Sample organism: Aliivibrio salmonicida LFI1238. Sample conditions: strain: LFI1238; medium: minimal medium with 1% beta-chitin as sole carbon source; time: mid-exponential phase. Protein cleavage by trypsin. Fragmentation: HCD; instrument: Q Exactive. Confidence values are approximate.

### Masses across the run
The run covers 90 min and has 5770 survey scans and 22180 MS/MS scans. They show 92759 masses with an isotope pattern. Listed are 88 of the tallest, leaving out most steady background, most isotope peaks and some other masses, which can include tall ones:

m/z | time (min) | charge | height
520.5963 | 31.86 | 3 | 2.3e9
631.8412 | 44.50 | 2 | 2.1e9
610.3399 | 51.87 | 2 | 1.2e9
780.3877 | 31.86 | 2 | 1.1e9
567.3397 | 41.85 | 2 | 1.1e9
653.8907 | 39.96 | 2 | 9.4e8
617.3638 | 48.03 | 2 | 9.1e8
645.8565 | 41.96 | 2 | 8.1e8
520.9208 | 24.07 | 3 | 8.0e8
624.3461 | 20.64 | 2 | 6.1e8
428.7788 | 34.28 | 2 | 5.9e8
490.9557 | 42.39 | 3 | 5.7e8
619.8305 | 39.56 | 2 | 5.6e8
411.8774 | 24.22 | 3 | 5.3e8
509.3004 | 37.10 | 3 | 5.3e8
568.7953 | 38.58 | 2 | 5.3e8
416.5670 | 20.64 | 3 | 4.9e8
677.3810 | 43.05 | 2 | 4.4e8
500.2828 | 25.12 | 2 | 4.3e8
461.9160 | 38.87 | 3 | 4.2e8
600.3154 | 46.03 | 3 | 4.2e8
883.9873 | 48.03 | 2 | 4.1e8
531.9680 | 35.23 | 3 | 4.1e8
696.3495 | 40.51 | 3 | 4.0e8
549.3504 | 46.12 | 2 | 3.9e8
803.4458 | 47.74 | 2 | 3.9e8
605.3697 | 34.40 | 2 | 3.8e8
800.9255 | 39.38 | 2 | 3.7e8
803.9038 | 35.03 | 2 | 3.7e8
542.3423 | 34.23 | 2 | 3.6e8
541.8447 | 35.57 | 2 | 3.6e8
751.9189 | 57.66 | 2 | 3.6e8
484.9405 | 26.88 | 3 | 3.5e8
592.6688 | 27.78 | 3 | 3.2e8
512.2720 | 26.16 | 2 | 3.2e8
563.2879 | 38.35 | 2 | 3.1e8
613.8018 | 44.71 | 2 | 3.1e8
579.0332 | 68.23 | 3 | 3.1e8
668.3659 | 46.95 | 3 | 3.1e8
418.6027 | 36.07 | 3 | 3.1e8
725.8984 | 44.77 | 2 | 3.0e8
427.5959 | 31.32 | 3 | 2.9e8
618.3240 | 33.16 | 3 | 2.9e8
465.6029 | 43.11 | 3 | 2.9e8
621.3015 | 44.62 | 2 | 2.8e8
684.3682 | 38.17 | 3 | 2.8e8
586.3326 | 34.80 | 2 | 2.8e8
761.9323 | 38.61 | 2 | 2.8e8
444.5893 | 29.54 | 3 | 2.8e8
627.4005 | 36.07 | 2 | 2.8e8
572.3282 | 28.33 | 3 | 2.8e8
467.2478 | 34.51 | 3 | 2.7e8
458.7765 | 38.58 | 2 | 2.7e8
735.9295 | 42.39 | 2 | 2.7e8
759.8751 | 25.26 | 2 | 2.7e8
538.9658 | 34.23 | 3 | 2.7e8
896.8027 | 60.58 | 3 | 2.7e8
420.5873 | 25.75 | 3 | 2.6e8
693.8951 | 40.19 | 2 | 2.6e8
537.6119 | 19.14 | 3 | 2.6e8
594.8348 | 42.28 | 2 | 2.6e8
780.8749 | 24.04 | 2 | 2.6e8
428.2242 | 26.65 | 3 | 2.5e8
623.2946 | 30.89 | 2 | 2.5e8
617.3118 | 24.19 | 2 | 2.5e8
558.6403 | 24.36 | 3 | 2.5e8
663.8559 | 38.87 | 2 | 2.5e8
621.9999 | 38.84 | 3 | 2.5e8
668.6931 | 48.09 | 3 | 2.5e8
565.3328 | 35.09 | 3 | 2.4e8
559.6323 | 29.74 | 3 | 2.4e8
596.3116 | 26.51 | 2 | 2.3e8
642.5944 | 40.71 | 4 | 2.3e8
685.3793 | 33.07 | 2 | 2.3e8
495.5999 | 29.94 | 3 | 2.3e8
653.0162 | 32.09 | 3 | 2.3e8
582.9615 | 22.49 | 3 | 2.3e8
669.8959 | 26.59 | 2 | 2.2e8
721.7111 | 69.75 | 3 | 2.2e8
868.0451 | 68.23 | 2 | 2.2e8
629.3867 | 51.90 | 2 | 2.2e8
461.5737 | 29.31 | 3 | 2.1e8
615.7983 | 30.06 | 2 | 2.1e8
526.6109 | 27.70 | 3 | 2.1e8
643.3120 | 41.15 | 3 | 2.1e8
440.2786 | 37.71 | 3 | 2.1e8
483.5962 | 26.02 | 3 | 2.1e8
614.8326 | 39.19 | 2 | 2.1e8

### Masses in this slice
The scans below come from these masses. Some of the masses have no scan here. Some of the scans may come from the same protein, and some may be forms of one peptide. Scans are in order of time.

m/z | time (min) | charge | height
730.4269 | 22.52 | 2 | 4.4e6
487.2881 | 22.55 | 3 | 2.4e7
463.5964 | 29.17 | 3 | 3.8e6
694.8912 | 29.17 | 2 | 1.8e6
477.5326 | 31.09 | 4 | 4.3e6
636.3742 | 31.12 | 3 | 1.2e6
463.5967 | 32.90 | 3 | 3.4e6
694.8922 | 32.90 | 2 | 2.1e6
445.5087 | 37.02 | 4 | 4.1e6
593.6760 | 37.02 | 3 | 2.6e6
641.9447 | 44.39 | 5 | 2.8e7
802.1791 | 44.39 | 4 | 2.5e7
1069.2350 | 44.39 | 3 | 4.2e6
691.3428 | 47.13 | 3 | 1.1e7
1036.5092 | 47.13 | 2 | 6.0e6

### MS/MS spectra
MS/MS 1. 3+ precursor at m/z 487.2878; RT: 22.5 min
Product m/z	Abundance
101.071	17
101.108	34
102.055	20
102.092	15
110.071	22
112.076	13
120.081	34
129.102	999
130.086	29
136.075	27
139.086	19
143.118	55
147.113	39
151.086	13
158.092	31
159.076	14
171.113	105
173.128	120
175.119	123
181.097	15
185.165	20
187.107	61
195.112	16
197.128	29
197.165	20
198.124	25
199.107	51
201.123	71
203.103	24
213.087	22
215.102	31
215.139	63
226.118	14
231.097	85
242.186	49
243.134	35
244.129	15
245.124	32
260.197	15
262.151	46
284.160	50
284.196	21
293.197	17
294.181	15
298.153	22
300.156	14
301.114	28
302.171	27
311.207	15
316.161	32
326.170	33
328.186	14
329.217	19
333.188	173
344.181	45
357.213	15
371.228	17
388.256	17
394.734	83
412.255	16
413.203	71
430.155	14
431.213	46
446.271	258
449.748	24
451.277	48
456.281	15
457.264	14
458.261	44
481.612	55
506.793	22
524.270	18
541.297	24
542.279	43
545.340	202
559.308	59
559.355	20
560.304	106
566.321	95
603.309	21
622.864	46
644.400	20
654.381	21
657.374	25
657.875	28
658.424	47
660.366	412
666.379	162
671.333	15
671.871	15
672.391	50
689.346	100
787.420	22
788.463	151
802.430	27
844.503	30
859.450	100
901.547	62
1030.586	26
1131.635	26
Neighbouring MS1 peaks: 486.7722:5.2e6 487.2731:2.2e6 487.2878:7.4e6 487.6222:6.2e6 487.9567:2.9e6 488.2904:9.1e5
Fragment matches:
- 175.12: y1 +R
- 262.15: y2 +S
- 333.19: y3 +A
- 446.27: y4 +L
- 545.34: y5 +V
- 660.37: y6 +D
- 788.46: y7 +K
- 394.73: y7^2
- 901.55: y8 +I
- 451.28: y8^2
- 1030.59: y9 +E
- 1131.64: y10 +T
- 566.32: y10^2
- 622.86: y11^2 +L
- 666.38: y12^2 +S
- 329.22: b3 +KSL
- 559.31: b5 +TE
- 672.39: b6 +I
- 458.26: b8^2 +KD
- 158.09: y1-NH3
- 245.12: y2-NH3
- 316.16: y3-NH3
- 506.79: y9-H2O^2
- 657.37: y12-H2O^2
- 198.12: b2-H2O
- 199.11: b2-NH3
- 311.21: b3-H2O
- 412.26: b4-H2O
- 541.30: b5-H2O
- 542.28: b5-NH3
- 654.38: b6-H2O
- 328.19: b6-NH3^2
- 449.75: b8-NH3^2
- 101.11: a1
- 644.40: a6
- 481.61: precursor-NH3^3
- 159.08: internal AS
- 173.13: internal SL-CO
- 187.11: internal DV-CO
- 197.13: internal LT-H2O
- 201.12: internal SL
- 203.10: internal TE-CO
- 213.09: internal TE-H2O
- 215.10: internal DV
- 215.14: internal LT
- 231.10: internal TE
- 242.19: internal IK
- 243.13: internal EI
- 244.13: internal KD
- 284.16: internal SLT-H2O
- 302.17: internal SLT
- 326.17: internal LTE-H2O
- 344.18: internal LTE
- 357.21: internal IKD
- 371.23: internal EIK
- 431.21: internal SLTE
- 456.28: internal IKDV
- 457.26: internal LTEI
- 102.06: immonium E
- 657.88: y12-H2O^2 isotope
Rank 1: KSLTEIKDVLASR
Probability correct: 99%
Next best: none
Source protein: DNA-directed RNA polymerase subunit alpha (rpoA, B6EPU9)
Probably co-isolated: LGLEGDQIK (2+), giving y1 147.11, b2 171.11, y2 260.20, b3 284.20, y3 388.26, y5 560.30, y6 689.35, y7 802.43, y8 859.45

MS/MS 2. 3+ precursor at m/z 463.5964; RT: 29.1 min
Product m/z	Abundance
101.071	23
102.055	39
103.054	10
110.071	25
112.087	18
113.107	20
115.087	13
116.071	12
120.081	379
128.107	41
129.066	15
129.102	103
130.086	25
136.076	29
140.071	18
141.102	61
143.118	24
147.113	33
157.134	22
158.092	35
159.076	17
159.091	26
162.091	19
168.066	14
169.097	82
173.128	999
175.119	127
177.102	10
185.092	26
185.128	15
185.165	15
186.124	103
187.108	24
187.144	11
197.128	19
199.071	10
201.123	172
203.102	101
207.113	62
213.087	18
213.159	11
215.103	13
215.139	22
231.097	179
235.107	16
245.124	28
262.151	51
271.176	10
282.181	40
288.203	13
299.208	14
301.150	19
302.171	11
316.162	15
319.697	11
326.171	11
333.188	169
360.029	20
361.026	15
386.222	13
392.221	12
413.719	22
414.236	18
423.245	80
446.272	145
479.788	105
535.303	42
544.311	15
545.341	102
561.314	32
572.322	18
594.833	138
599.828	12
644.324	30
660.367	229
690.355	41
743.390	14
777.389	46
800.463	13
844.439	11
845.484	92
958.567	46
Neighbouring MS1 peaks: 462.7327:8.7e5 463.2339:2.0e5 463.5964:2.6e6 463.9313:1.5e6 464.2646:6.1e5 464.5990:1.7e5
Against scan 1, this peptide measures about 71.07 Da lighter. The peaks in common include that scan's y1, y2, y3, y4, y5 and y6.
Fragment matches:
- 175.12: y1 +R
- 262.15: y2 +S
- 333.19: y3 +A
- 446.27: y4 +L
- 545.34: y5 +V
- 660.37: y6 +D
- 845.48: y7 +K[Carbamidomethyl]
- 423.25: y7^2
- 958.57: y8 +I
- 479.79: y8^2
- 544.31: y9^2 +E
- 594.83: y10^2 +T
- 201.12: b2 +SL
- 302.17: b3 +T
- 844.44: b7
- 158.09: y1-NH3
- 245.12: y2-NH3
- 316.16: y3-NH3
- 414.24: y7-H2O^2
- 535.30: y9-H2O^2
- 413.72: b7-H2O^2
- 173.13: a2
- 157.13: internal LA-CO
- 159.08: internal AS
- 185.13: internal LA
- 185.17: internal VL-CO
- 187.11: internal DV-CO
- 187.14: internal LT-CO
- 197.13: internal LT-H2O
- 203.10: internal TE-CO
- 213.09: internal TE-H2O
- 213.16: internal VL
- 215.10: internal DV
- 215.14: internal LT
- 231.10: internal TE
- 299.21: internal IK[Carbamidomethyl]
- 301.15: internal K[Carbamidomethyl]D
- 102.06: immonium E
- 112.09: immonium R-NH3
Rank 1: SLTEIK[Carbamidomethyl]DVLASR
Probability correct: 90%
Next best: none
Source protein: DNA-directed RNA polymerase subunit alpha (rpoA, B6EPU9)

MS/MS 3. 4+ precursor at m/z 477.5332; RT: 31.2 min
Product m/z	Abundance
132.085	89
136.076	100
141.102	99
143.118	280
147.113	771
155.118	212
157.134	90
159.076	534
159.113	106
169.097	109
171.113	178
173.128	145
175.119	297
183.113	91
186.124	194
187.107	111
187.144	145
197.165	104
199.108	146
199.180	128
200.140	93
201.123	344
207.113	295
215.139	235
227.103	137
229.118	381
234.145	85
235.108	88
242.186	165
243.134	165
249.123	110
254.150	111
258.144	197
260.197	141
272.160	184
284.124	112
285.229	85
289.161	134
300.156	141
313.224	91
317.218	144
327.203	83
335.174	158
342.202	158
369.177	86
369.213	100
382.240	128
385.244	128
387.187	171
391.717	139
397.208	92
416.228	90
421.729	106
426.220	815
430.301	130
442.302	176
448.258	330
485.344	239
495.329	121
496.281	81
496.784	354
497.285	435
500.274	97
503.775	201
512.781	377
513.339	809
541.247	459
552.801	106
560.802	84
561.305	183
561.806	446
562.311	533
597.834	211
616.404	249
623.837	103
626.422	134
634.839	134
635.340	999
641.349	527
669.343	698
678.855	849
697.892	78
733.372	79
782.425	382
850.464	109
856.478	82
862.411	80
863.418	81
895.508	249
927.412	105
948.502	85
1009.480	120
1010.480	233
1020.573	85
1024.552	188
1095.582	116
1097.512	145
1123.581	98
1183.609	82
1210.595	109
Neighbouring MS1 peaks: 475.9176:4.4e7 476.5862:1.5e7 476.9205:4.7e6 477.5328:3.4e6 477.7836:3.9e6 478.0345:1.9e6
Fragment matches:
- 175.12: y1 +R
- 289.16: y2 +N
- 426.22: y3 +H
- 541.25: y4 +D
- 669.34: y5 +K
- 335.17: y5^2
- 782.43: y6 +I
- 391.72: y6^2
- 895.51: y7 +L
- 448.26: y7^2
- 1024.55: y8 +E
- 512.78: y8^2
- 562.31: y9^2 +V
- 597.83: y10^2 +A
- 641.35: y11^2 +S
- 697.89: y12^2 +I
- 242.19: b2 +KL
- 442.30: b4 +SL
- 513.34: b5 +A
- 626.42: b6 +I
- 503.78: y8-H2O^2
- 495.33: b5-H2O
- 485.34: a5
- 254.15: internal SLA-H2O
- 258.14: internal SAV
- 272.16: internal SLA
- 300.16: internal AVE
- 342.20: internal VEL
- 385.24: internal LSLA
- 387.19: internal SAVE
Rank 1: KLSLAISAVELIKDHNR
Probability correct: 99%
Next best: none
Source protein: Glucitol operon repressor (VSAL_I2823, B6EN89)

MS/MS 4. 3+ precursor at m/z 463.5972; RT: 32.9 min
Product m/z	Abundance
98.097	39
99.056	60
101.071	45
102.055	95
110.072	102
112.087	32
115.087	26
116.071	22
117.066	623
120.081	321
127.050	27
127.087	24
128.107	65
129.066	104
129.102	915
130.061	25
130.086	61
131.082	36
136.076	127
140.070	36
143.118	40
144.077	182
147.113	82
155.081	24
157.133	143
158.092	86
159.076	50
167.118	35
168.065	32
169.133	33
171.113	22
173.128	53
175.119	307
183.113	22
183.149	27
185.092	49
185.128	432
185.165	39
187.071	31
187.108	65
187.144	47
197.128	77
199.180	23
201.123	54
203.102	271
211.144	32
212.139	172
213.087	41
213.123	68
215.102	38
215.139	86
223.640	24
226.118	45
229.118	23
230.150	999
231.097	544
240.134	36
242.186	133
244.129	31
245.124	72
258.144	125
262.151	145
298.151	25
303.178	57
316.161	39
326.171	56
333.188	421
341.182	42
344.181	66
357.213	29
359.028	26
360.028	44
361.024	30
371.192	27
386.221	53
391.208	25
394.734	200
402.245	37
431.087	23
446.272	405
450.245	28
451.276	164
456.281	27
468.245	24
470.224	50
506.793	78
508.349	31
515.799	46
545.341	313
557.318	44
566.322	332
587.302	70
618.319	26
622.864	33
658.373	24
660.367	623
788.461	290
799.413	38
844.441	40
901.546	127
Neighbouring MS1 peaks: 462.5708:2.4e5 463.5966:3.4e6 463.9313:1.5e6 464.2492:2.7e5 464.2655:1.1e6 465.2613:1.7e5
Same precursor as scan 2, but 4 min later. A modification may sit on another residue here, which would move the fragments between the two sites. Shared peaks include scan 2's b7, y1, y2, y3, y4, y5 and y6.
Fragment matches:
- 175.12: y1 +R
- 262.15: y2 +S
- 333.19: y3 +A
- 446.27: y4 +L
- 223.64: y4^2
- 545.34: y5 +V
- 660.37: y6 +D
- 788.46: y7 +K
- 394.73: y7^2
- 901.55: y8 +I
- 451.28: y8^2
- 515.80: y9^2 +E
- 566.32: y10^2 +T
- 622.86: y11^2 +L
- 258.14: b2 +[Carbamidomethyl]-SL
- 844.44: b7
- 158.09: y1-NH3
- 245.12: y2-NH3
- 316.16: y3-NH3
- 386.22: y7-NH3^2
- 506.79: y9-H2O^2
- 557.32: y10-H2O^2
- 240.13: b2-H2O
- 341.18: b3-H2O
- 470.22: b4-H2O
- 117.07: a1
- 230.15: a2
- 131.08: internal AS-CO
- 157.13: internal LA-CO
- 159.08: internal AS
- 185.13: internal LA
- 187.11: internal DV-CO
- 187.14: internal LT-CO
- 197.13: internal LT-H2O
- 203.10: internal TE-CO
- 213.09: internal TE-H2O
- 215.10: internal DV
- 215.14: internal LT
- 231.10: internal TE
- 242.19: internal IK
- 244.13: internal KD
- 326.17: internal LTE-H2O
- 344.18: internal LTE
- 357.21: internal IKD
- 456.28: internal IKDV
- 102.06: immonium E
- 112.09: immonium R-NH3
Rank 1: [Carbamidomethyl]-SLTEIKDVLASR
Probability correct: 85%
Next best: none
Source protein: DNA-directed RNA polymerase subunit alpha (rpoA, B6EPU9)

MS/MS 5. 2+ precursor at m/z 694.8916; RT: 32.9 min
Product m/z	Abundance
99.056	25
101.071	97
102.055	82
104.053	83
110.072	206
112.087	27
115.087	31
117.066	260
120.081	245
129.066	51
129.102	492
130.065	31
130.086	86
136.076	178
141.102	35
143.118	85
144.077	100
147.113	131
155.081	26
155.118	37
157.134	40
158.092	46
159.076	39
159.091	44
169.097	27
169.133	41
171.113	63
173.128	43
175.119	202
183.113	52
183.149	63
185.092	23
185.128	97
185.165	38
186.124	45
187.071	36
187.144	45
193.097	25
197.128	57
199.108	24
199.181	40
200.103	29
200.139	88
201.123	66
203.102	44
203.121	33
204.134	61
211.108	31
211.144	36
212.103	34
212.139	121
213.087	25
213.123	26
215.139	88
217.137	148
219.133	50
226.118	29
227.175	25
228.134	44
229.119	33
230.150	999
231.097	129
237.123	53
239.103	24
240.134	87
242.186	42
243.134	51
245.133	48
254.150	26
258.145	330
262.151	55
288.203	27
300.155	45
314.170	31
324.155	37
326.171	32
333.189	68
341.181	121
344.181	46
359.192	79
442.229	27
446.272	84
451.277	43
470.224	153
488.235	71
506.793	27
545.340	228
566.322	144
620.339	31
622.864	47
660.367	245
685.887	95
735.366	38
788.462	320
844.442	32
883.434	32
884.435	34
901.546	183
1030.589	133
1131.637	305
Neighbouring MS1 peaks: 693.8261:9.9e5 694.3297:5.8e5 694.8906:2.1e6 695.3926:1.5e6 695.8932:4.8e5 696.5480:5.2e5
Same neutral mass as scan 4, in a different charge state and at about the same time. Recurring here: scan 4's y4, y5, y6, y7, y8, y8^2, y10^2 and y11^2.
Fragment matches:
- 175.12: y1 +R
- 262.15: y2 +S
- 333.19: y3 +A
- 446.27: y4 +L
- 545.34: y5 +V
- 660.37: y6 +D
- 788.46: y7 +K
- 901.55: y8 +I
- 451.28: y8^2
- 1030.59: y9 +E
- 1131.64: y10 +T
- 566.32: y10^2
- 622.86: y11^2 +L
- 258.15: b2 +[Carbamidomethyl]-SL
- 359.19: b3 +T
- 488.24: b4 +E
- 844.44: b7 +IKD
- 158.09: y1-NH3
- 506.79: y9-H2O^2
- 240.13: b2-H2O
- 341.18: b3-H2O
- 470.22: b4-H2O
- 117.07: a1
- 230.15: a2
- 685.89: precursor-H2O^2
- 157.13: internal LA-CO
- 159.08: internal AS
- 185.13: internal LA
- 187.14: internal LT-CO
- 197.13: internal LT-H2O
- 203.10: internal TE-CO
- 213.09: internal TE-H2O
- 215.14: internal LT
- 231.10: internal TE
- 242.19: internal IK
- 243.13: internal EI
- 326.17: internal LTE-H2O
- 344.18: internal LTE
- 102.06: immonium E
- 112.09: immonium R-NH3
Rank 1: [Carbamidomethyl]-SLTEIKDVLASR
Probability correct: 85%
Next best: none
Source protein: DNA-directed RNA polymerase subunit alpha (rpoA, B6EPU9)

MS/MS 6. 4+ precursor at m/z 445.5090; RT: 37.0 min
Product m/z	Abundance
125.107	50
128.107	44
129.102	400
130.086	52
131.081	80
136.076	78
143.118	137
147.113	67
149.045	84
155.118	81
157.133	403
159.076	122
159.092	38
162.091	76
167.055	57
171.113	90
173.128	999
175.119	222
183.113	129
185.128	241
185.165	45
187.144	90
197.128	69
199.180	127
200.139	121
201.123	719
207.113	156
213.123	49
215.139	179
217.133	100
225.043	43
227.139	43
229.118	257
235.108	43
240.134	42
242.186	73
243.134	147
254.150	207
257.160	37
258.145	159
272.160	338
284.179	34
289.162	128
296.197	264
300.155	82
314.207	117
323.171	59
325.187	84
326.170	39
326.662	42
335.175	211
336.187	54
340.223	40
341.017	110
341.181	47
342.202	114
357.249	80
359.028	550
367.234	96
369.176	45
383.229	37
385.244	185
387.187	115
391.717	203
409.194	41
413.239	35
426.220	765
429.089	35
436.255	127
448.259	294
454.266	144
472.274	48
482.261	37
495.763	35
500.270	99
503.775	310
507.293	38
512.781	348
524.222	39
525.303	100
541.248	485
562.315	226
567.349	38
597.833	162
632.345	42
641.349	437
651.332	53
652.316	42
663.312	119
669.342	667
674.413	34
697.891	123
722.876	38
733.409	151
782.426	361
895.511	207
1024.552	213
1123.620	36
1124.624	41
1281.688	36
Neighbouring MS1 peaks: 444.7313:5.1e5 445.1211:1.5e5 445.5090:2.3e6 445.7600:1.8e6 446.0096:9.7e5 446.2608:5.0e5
Compared with scan 3, the neutral mass is about 128.10 Da lighter. The peaks in common include that scan's y7, y7^2, y8, y8^2, y9^2, y10^2, y11^2 and y12^2. Shifted by that mass: scan 3's b4 to 314.21 (b3 here), b5 to 385.24 (b4 here).
Fragment matches:
- 175.12: y1 +R
- 289.16: y2 +N
- 426.22: y3 +H
- 541.25: y4 +D
- 669.34: y5 +K
- 335.18: y5^2
- 782.43: y6 +I
- 391.72: y6^2
- 895.51: y7 +L
- 448.26: y7^2
- 1024.55: y8 +E
- 512.78: y8^2
- 1123.62: y9 +V
- 562.32: y9^2
- 597.83: y10^2 +A
- 1281.69: y11 +S
- 641.35: y11^2
- 697.89: y12^2 +I
- 733.41: y13^2 +A
- 201.12: b2 +LS
- 314.21: b3 +L
- 385.24: b4 +A
- 409.19: y3-NH3
- 524.22: y4-NH3
- 651.33: y5-H2O
- 652.32: y5-NH3
- 326.17: y5-H2O^2
- 326.66: y5-NH3^2
- 503.78: y8-H2O^2
- 632.35: y11-H2O^2
- 183.11: b2-H2O
- 296.20: b3-H2O
- 367.23: b4-H2O
- 567.35: b6-H2O
- 173.13: a2
- 357.25: a4
- 131.08: internal SA-CO
- 143.12: internal AV-CO
- 157.13: internal LA-CO
- 159.08: internal SA
- 171.11: internal AV
- 185.13: internal LA
- 215.14: internal EL-CO
- 229.12: internal VE
- 240.13: internal SAV-H2O
- 242.19: internal IK
- 243.13: internal EL
- 254.15: internal SLA-H2O
- 258.15: internal SAV
- 272.16: internal SLA
- 300.16: internal AVE
- 342.20: internal VEL
- 387.19: internal SAVE
- 413.24: internal AVEL
- 1124.62: y9 isotope
Rank 1: LSLAISAVELIKDHNR
Probability correct: 99%
Next best: none
Source protein: Glucitol operon repressor (VSAL_I2823, B6EN89)

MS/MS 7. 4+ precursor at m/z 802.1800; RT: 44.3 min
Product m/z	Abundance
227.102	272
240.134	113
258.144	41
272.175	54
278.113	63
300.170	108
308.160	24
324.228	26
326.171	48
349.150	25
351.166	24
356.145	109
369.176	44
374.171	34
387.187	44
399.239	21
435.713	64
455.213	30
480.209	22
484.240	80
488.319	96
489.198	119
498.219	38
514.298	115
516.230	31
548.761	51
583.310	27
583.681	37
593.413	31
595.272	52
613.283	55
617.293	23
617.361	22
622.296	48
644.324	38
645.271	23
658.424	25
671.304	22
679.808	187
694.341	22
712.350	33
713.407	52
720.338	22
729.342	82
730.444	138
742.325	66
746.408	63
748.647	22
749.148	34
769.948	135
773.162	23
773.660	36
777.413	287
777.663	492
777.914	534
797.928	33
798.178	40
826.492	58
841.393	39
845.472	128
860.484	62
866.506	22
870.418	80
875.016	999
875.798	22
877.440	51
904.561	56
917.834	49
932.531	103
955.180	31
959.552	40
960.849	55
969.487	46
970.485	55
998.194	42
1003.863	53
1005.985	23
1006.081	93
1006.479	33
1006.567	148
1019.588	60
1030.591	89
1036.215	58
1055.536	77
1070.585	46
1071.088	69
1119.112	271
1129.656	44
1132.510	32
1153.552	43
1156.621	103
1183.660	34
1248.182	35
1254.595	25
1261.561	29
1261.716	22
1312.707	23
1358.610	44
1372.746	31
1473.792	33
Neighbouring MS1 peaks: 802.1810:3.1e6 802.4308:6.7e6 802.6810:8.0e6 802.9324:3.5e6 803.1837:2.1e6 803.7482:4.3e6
Fragment matches:
- 488.32: y4
- 617.36: y5 +E
- 730.44: y6 +L
- 845.47: y7 +D
- 1156.62: y10 +PVD
- 713.41: y12^2 +LR
- 769.95: y13^2 +L
- 826.49: y14^2 +I
- 875.02: y15^2 +P
- 583.68: y15^3
- 932.53: y16^2 +D
- 1070.59: y18^2 +EF
- 1119.11: y19^2 +P
- 746.41: y19^3
- 917.83: y23^3
- 960.85: y24^3 +E
- 1003.86: y25^3 +E
- 1036.22: y26^3 +P
- 777.41: y26^4
- 326.17: b3 +VPE
- 455.21: b4 +E
- 583.31: b5 +K
- 712.35: b6 +E
- 841.39: b7 +E
- 969.49: b8 +K
- 729.34: b12^2
- 866.51: y15-NH3^2
- 308.16: b3-H2O
- 694.34: b6-H2O
- 720.34: b12-H2O^2
- 797.93: precursor-NH3^4
- 324.23: internal PIL
- 356.15: internal PEE
- 369.18: internal EEK-H2O
- 374.17: internal PEF
- 387.19: internal EEK
- 484.24: internal PEEK
- 489.20: internal PEFD
- 516.23: internal EEKE
- 593.41: internal PILLR
- 613.28: internal PEEKE
- 742.33: internal PEEKEE
- 777.66: y26^4 isotope
- 777.91: y26^4 2nd isotope
- 798.18: precursor-NH3^4 isotope
- 970.49: b8 isotope
- 1071.09: y18^2 isotope
Rank 1: VPEEKEEKPEFDPILLRPVDDLELTVR
Probability correct: 99%
Next best: none
Source protein: DNA-directed RNA polymerase subunit alpha (rpoA, B6EPU9)
Probably co-isolated: YNATFEFTDPLER (2+), giving b2 278.11, b3 349.15, y4 514.30, y7 877.44, y8 1006.48, y9 1153.55, y10 1254.60

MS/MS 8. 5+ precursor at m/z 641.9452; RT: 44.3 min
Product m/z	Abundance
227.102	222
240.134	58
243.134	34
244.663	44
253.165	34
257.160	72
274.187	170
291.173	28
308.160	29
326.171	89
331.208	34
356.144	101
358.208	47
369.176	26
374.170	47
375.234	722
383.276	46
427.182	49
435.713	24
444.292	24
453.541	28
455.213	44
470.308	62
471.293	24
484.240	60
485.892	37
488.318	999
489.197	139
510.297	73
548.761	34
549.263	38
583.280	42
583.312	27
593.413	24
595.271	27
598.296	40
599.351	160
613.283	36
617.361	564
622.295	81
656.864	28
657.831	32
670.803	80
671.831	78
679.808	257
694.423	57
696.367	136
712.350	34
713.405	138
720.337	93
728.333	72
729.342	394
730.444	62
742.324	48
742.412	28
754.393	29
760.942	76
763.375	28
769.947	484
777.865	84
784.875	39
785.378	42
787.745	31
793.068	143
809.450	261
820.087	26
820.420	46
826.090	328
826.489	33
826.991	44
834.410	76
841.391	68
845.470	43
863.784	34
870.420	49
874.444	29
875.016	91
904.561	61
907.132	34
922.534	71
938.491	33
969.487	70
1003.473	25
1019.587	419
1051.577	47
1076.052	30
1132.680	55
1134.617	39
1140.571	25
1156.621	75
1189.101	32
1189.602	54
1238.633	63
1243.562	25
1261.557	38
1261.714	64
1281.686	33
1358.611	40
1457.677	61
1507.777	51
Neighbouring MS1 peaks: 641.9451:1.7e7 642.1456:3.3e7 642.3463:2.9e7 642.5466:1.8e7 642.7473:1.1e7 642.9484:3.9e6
Same neutral mass as scan 7, in a different charge state and at about the same time. The peaks in common include scan 7's y5, y6, y7, y10, y12^2, y13^2, y14^2 and y15^2.
Fragment matches:
- 274.19: y2 +VR
- 375.23: y3 +T
- 488.32: y4 +L
- 244.66: y4^2
- 617.36: y5 +E
- 730.44: y6 +L
- 845.47: y7 +D
- 1156.62: y10 +PVD
- 656.86: y11^2 +R
- 713.41: y12^2 +L
- 769.95: y13^2 +L
- 826.49: y14^2 +I
- 875.02: y15^2 +P
- 326.17: b3 +VPE
- 455.21: b4 +E
- 583.31: b5 +K
- 712.35: b6 +E
- 841.39: b7 +E
- 969.49: b8 +K
- 598.30: b10^2 +PE
- 671.83: b11^2 +F
- 1457.68: b12 +D
- 729.34: b12^2
- 777.87: b13^2 +P
- 834.41: b14^2 +I
- 787.75: b20^3
- 1238.63: b21^2 +D
- 826.09: b21^3
- 863.78: b22^3 +L
- 257.16: y2-NH3
- 358.21: y3-NH3
- 470.31: y4-H2O
- 471.29: y4-NH3
- 599.35: y5-H2O
- 760.94: y13-H2O^2
- 308.16: b3-H2O
- 720.34: b12-H2O^2
- 938.49: b16-H2O^2
- 1507.78: b26-NH3^2
- 227.10: internal PE
- 243.13: internal LE
- 356.14: internal PEE
- 374.17: internal PEF
- 383.28: internal LLR
- 427.18: internal PVDD
- 484.24: internal PEEK
- 489.20: internal PEFD
- 593.41: internal PILLR
- 613.28: internal PEEKE
- 742.32: internal PEEKEE
- 826.99: y14^2 isotope
Rank 1: VPEEKEEKPEFDPILLRPVDDLELTVR
Probability correct: 99%
Next best: none
Source protein: DNA-directed RNA polymerase subunit alpha (rpoA, B6EPU9)

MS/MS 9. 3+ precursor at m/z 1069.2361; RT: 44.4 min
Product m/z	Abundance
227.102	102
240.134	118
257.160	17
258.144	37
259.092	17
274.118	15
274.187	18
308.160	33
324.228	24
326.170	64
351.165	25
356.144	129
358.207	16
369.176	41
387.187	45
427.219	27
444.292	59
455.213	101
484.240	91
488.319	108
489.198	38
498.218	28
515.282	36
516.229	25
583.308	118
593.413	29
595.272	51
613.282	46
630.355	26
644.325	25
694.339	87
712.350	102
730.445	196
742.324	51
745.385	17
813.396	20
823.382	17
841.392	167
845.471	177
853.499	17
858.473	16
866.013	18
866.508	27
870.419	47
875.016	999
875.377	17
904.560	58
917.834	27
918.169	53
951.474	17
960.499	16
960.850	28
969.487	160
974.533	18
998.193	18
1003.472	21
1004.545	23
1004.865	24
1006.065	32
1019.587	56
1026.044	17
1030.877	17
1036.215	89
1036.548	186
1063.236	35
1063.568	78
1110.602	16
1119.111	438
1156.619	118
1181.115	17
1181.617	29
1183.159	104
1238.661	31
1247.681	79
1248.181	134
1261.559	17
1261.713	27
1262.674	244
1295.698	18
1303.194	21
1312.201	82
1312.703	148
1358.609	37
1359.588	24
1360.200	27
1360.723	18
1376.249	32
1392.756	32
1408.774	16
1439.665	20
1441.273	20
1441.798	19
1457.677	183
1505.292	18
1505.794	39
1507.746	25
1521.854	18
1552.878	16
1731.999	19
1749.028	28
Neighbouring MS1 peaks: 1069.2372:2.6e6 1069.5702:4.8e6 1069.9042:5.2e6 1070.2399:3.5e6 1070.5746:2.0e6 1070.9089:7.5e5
Same neutral mass as scan 8, at another charge and at about the same time. Recurring here: that scan's b8, b12, y2, y4, y6, y7, y10 and y15^2.
Fragment matches:
- 274.19: y2 +VR
- 488.32: y4 +LT
- 730.45: y6 +LE
- 845.47: y7 +D
- 960.50: y8 +D
- 1156.62: y10 +PV
- 1749.03: y15
- 875.02: y15^2
- 1006.07: y17^2 +FD
- 1119.11: y19^2 +PE
- 1183.16: y20^2 +K
- 1247.68: y21^2 +E
- 1312.20: y22^2 +E
- 1376.25: y23^2 +K
- 960.85: y24^3 +E
- 1505.29: y25^2 +E
- 1036.22: y26^3 +P
- 326.17: b3 +VPE
- 455.21: b4 +E
- 583.31: b5 +K
- 712.35: b6 +E
- 841.39: b7 +E
- 969.49: b8 +K
- 1457.68: b12
- 1181.12: b20^2
- 257.16: y2-NH3
- 358.21: y3-NH3
- 1295.70: y11-NH3
- 1408.77: y12-NH3
- 1521.85: y13-NH3
- 1732.00: y15-NH3
- 866.01: y15-H2O^2
- 866.51: y15-NH3^2
- 1110.60: y19-NH3^2
- 1303.19: y22-H2O^2
- 308.16: b3-H2O
- 694.34: b6-H2O
- 823.38: b7-H2O
- 951.47: b8-H2O
- 1439.67: b12-H2O
- 427.22: a4
- 813.40: a7
- 1063.24: precursor-H2O^3
- 1063.57: precursor-NH3^3
- 227.10: internal PE
- 240.13: internal EK-H2O
- 258.14: internal EK
- 259.09: internal EE
- 324.23: internal PIL
- 356.14: internal PEE
- 369.18: internal EEK-H2O
- 387.19: internal EEK
- 484.24: internal PEEK
- 489.20: internal PEFD
- 515.28: internal KEEK
- 516.23: internal EEKE
- 593.41: internal PILLR
- 613.28: internal PEEKE
- 742.32: internal PEEKEE
- 1036.55: y26^3 isotope
- 1181.62: b20^2 isotope
- 1248.18: y21^2 isotope
- 1312.70: y22^2 isotope
- 1505.79: y25^2 isotope
Rank 1: VPEEKEEKPEFDPILLRPVDDLELTVR
Probability correct: 99%
Next best: none
Source protein: DNA-directed RNA polymerase subunit alpha (rpoA, B6EPU9)

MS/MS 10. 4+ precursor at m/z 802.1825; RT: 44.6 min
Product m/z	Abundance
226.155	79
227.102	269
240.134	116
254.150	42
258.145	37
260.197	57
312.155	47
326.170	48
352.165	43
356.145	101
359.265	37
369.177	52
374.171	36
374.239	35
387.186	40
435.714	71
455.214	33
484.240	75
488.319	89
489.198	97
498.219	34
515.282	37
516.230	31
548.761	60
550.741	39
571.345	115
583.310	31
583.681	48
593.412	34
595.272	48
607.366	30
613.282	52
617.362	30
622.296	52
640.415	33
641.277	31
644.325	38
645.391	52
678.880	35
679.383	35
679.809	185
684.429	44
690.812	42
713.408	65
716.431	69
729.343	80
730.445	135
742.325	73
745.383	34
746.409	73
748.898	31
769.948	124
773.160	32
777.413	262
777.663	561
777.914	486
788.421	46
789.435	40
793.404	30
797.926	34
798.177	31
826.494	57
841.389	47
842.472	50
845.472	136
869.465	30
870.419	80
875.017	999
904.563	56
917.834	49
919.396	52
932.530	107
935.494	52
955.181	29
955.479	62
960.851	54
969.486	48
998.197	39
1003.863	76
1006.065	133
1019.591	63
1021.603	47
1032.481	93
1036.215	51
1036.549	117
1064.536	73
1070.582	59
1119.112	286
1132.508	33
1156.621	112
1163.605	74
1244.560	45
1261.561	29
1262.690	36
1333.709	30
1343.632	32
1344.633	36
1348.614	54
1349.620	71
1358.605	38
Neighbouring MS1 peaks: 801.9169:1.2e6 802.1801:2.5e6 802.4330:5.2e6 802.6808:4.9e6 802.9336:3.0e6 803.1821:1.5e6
The same precursor as scan 7 and at about the same time. The peaks in common include scan 7's y18^2, y19^2, y19^3, y23^3, y24^3, y25^3, y26^3 and y26^4.
Fragment matches:
- 488.32: y4
- 617.36: y5 +E
- 730.45: y6 +L
- 845.47: y7 +D
- 1156.62: y10 +PVD
- 713.41: y12^2 +LR
- 769.95: y13^2 +L
- 826.49: y14^2 +I
- 875.02: y15^2 +P
- 583.68: y15^3
- 932.53: y16^2 +D
- 1006.07: y17^2 +F
- 1070.58: y18^2 +E
- 1119.11: y19^2 +P
- 746.41: y19^3
- 917.83: y23^3
- 960.85: y24^3 +E
- 1003.86: y25^3 +E
- 1036.22: y26^3 +P
- 777.41: y26^4
- 326.17: b3 +VPE
- 455.21: b4 +E
- 583.31: b5 +K
- 841.39: b7 +EE
- 969.49: b8 +K
- 729.34: b12^2
- 797.93: precursor-NH3^4
- 312.16: internal PVD
- 356.15: internal PEE
- 369.18: internal EEK-H2O
- 374.17: internal PEF
- 387.19: internal EEK
- 484.24: internal PEEK
- 489.20: internal PEFD
- 515.28: internal KEEK
- 516.23: internal EEKE
- 593.41: internal PILLR
- 613.28: internal PEEKE
- 742.33: internal PEEKEE
- 777.66: y26^4 isotope
- 777.91: y26^4 2nd isotope
- 798.18: precursor-NH3^4 isotope
- 1036.55: y26^3 isotope
Rank 1: VPEEKEEKPEFDPILLRPVDDLELTVR
Probability correct: 99%
Next best: none
Source protein: DNA-directed RNA polymerase subunit alpha (rpoA, B6EPU9)

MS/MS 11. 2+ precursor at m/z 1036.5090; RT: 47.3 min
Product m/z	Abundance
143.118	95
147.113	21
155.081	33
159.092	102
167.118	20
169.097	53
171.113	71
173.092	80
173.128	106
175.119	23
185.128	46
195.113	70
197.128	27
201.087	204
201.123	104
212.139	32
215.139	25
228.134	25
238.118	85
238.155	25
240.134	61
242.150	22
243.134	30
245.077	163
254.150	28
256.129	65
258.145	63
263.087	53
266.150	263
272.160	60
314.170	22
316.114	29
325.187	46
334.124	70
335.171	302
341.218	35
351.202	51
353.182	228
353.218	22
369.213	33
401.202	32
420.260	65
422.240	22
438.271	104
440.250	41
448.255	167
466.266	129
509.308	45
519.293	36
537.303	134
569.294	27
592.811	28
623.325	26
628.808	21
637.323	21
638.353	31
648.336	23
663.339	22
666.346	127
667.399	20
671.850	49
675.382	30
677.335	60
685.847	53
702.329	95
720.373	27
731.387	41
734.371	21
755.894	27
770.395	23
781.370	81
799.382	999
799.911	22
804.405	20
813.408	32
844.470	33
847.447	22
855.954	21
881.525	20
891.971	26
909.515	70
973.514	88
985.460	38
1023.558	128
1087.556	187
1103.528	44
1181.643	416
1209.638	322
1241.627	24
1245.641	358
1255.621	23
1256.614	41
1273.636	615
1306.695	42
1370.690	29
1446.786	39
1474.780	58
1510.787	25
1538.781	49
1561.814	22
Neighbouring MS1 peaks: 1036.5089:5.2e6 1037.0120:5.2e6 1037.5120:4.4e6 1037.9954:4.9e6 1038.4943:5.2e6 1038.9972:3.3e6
Fragment matches:
- 263.09: y2 +ED
- 334.12: y3 +A
- 702.33: y7
- 799.38: y8 +P
- 985.46: y9 +W
- 171.11: b2 +GL
- 258.15: b3 +S
- 731.39: b7
- 844.47: b8 +L
- 973.51: b9 +E
- 1087.56: b10 +N
- 1273.64: b11 +W
- 637.32: b11^2
- 1370.69: b12 +P
- 685.85: b12^2
- 734.37: b13^2 +P
- 1538.78: b14 +A
- 813.41: b15^2 +S
- 245.08: y2-H2O
- 316.11: y3-H2O
- 781.37: y8-H2O
- 240.13: b3-H2O
- 353.22: b4-H2O
- 909.52: b9-CH4SO
- 1023.56: b10-CH4SO
- 1209.64: b11-CH4SO
- 1255.62: b11-H2O
- 1256.61: b11-NH3
- 628.81: b11-NH3^2
- 1306.70: b12-CH4SO
- 677.34: b12-NH3^2
- 1474.78: b14-CH4SO
- 1561.81: b15-CH4SO
- 804.41: b15-H2O^2
- 143.12: a2
- 1245.64: a11
- 1510.79: a14
- 238.12: internal PAS-H2O
- 254.15: internal ASI-H2O
- 256.13: internal PAS
- 266.15: internal PPA
- 272.16: internal ASI
- 314.17: internal IAE
- 353.18: internal PPAS
- 369.21: internal PASI
- 401.20: internal SIAE
- 440.25: internal PASIA
- 466.27: internal PPASI
- 537.30: internal PPASIA
- 569.29: internal PASIAE
- 159.09: immonium W
Rank 1: GLSLGM[Oxidation]RLENWPPASIAED
Probability correct: 99%
Next best: none
Source protein: DNA-directed RNA polymerase subunit alpha (rpoA, B6EPU9)

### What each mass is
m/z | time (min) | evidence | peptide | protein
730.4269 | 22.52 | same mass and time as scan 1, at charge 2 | KSLTEIKDVLASR | rpoA
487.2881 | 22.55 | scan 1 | KSLTEIKDVLASR | rpoA
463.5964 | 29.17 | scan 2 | SLTEIK[Carbamidomethyl]DVLASR | rpoA
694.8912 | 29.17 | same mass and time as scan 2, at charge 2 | SLTEIK[Carbamidomethyl]DVLASR | rpoA
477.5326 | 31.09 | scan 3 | KLSLAISAVELIKDHNR | Glucitol operon repressor (B6EN89)
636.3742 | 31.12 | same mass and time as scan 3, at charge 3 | KLSLAISAVELIKDHNR | Glucitol operon repressor (B6EN89)
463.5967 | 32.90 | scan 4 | [Carbamidomethyl]-SLTEIKDVLASR | rpoA
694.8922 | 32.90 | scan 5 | [Carbamidomethyl]-SLTEIKDVLASR | rpoA
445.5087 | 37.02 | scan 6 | LSLAISAVELIKDHNR | Glucitol operon repressor (B6EN89)
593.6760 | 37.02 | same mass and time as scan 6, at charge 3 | LSLAISAVELIKDHNR | Glucitol operon repressor (B6EN89)
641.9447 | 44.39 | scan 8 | VPEEKEEKPEFDPILLRPVDDLELTVR | rpoA
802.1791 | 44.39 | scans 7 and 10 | VPEEKEEKPEFDPILLRPVDDLELTVR | rpoA
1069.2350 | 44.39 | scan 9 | VPEEKEEKPEFDPILLRPVDDLELTVR | rpoA
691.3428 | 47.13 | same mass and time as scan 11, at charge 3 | GLSLGM[Oxidation]RLENWPPASIAED | rpoA
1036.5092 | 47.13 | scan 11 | GLSLGM[Oxidation]RLENWPPASIAED | rpoA

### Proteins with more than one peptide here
- Scans 1, 2, 4, 5, 7, 8, 9, 10 and 11: 4 peptides of DNA-directed RNA polymerase subunit alpha (rpoA, B6EPU9). These scans cover residues 239-265 and 298-329 of its 329 residues.
- Scans 3 and 6: 2 peptides of Glucitol operon repressor (VSAL_I2823, B6EN89). These scans cover residues 79-95 of its 254 residues.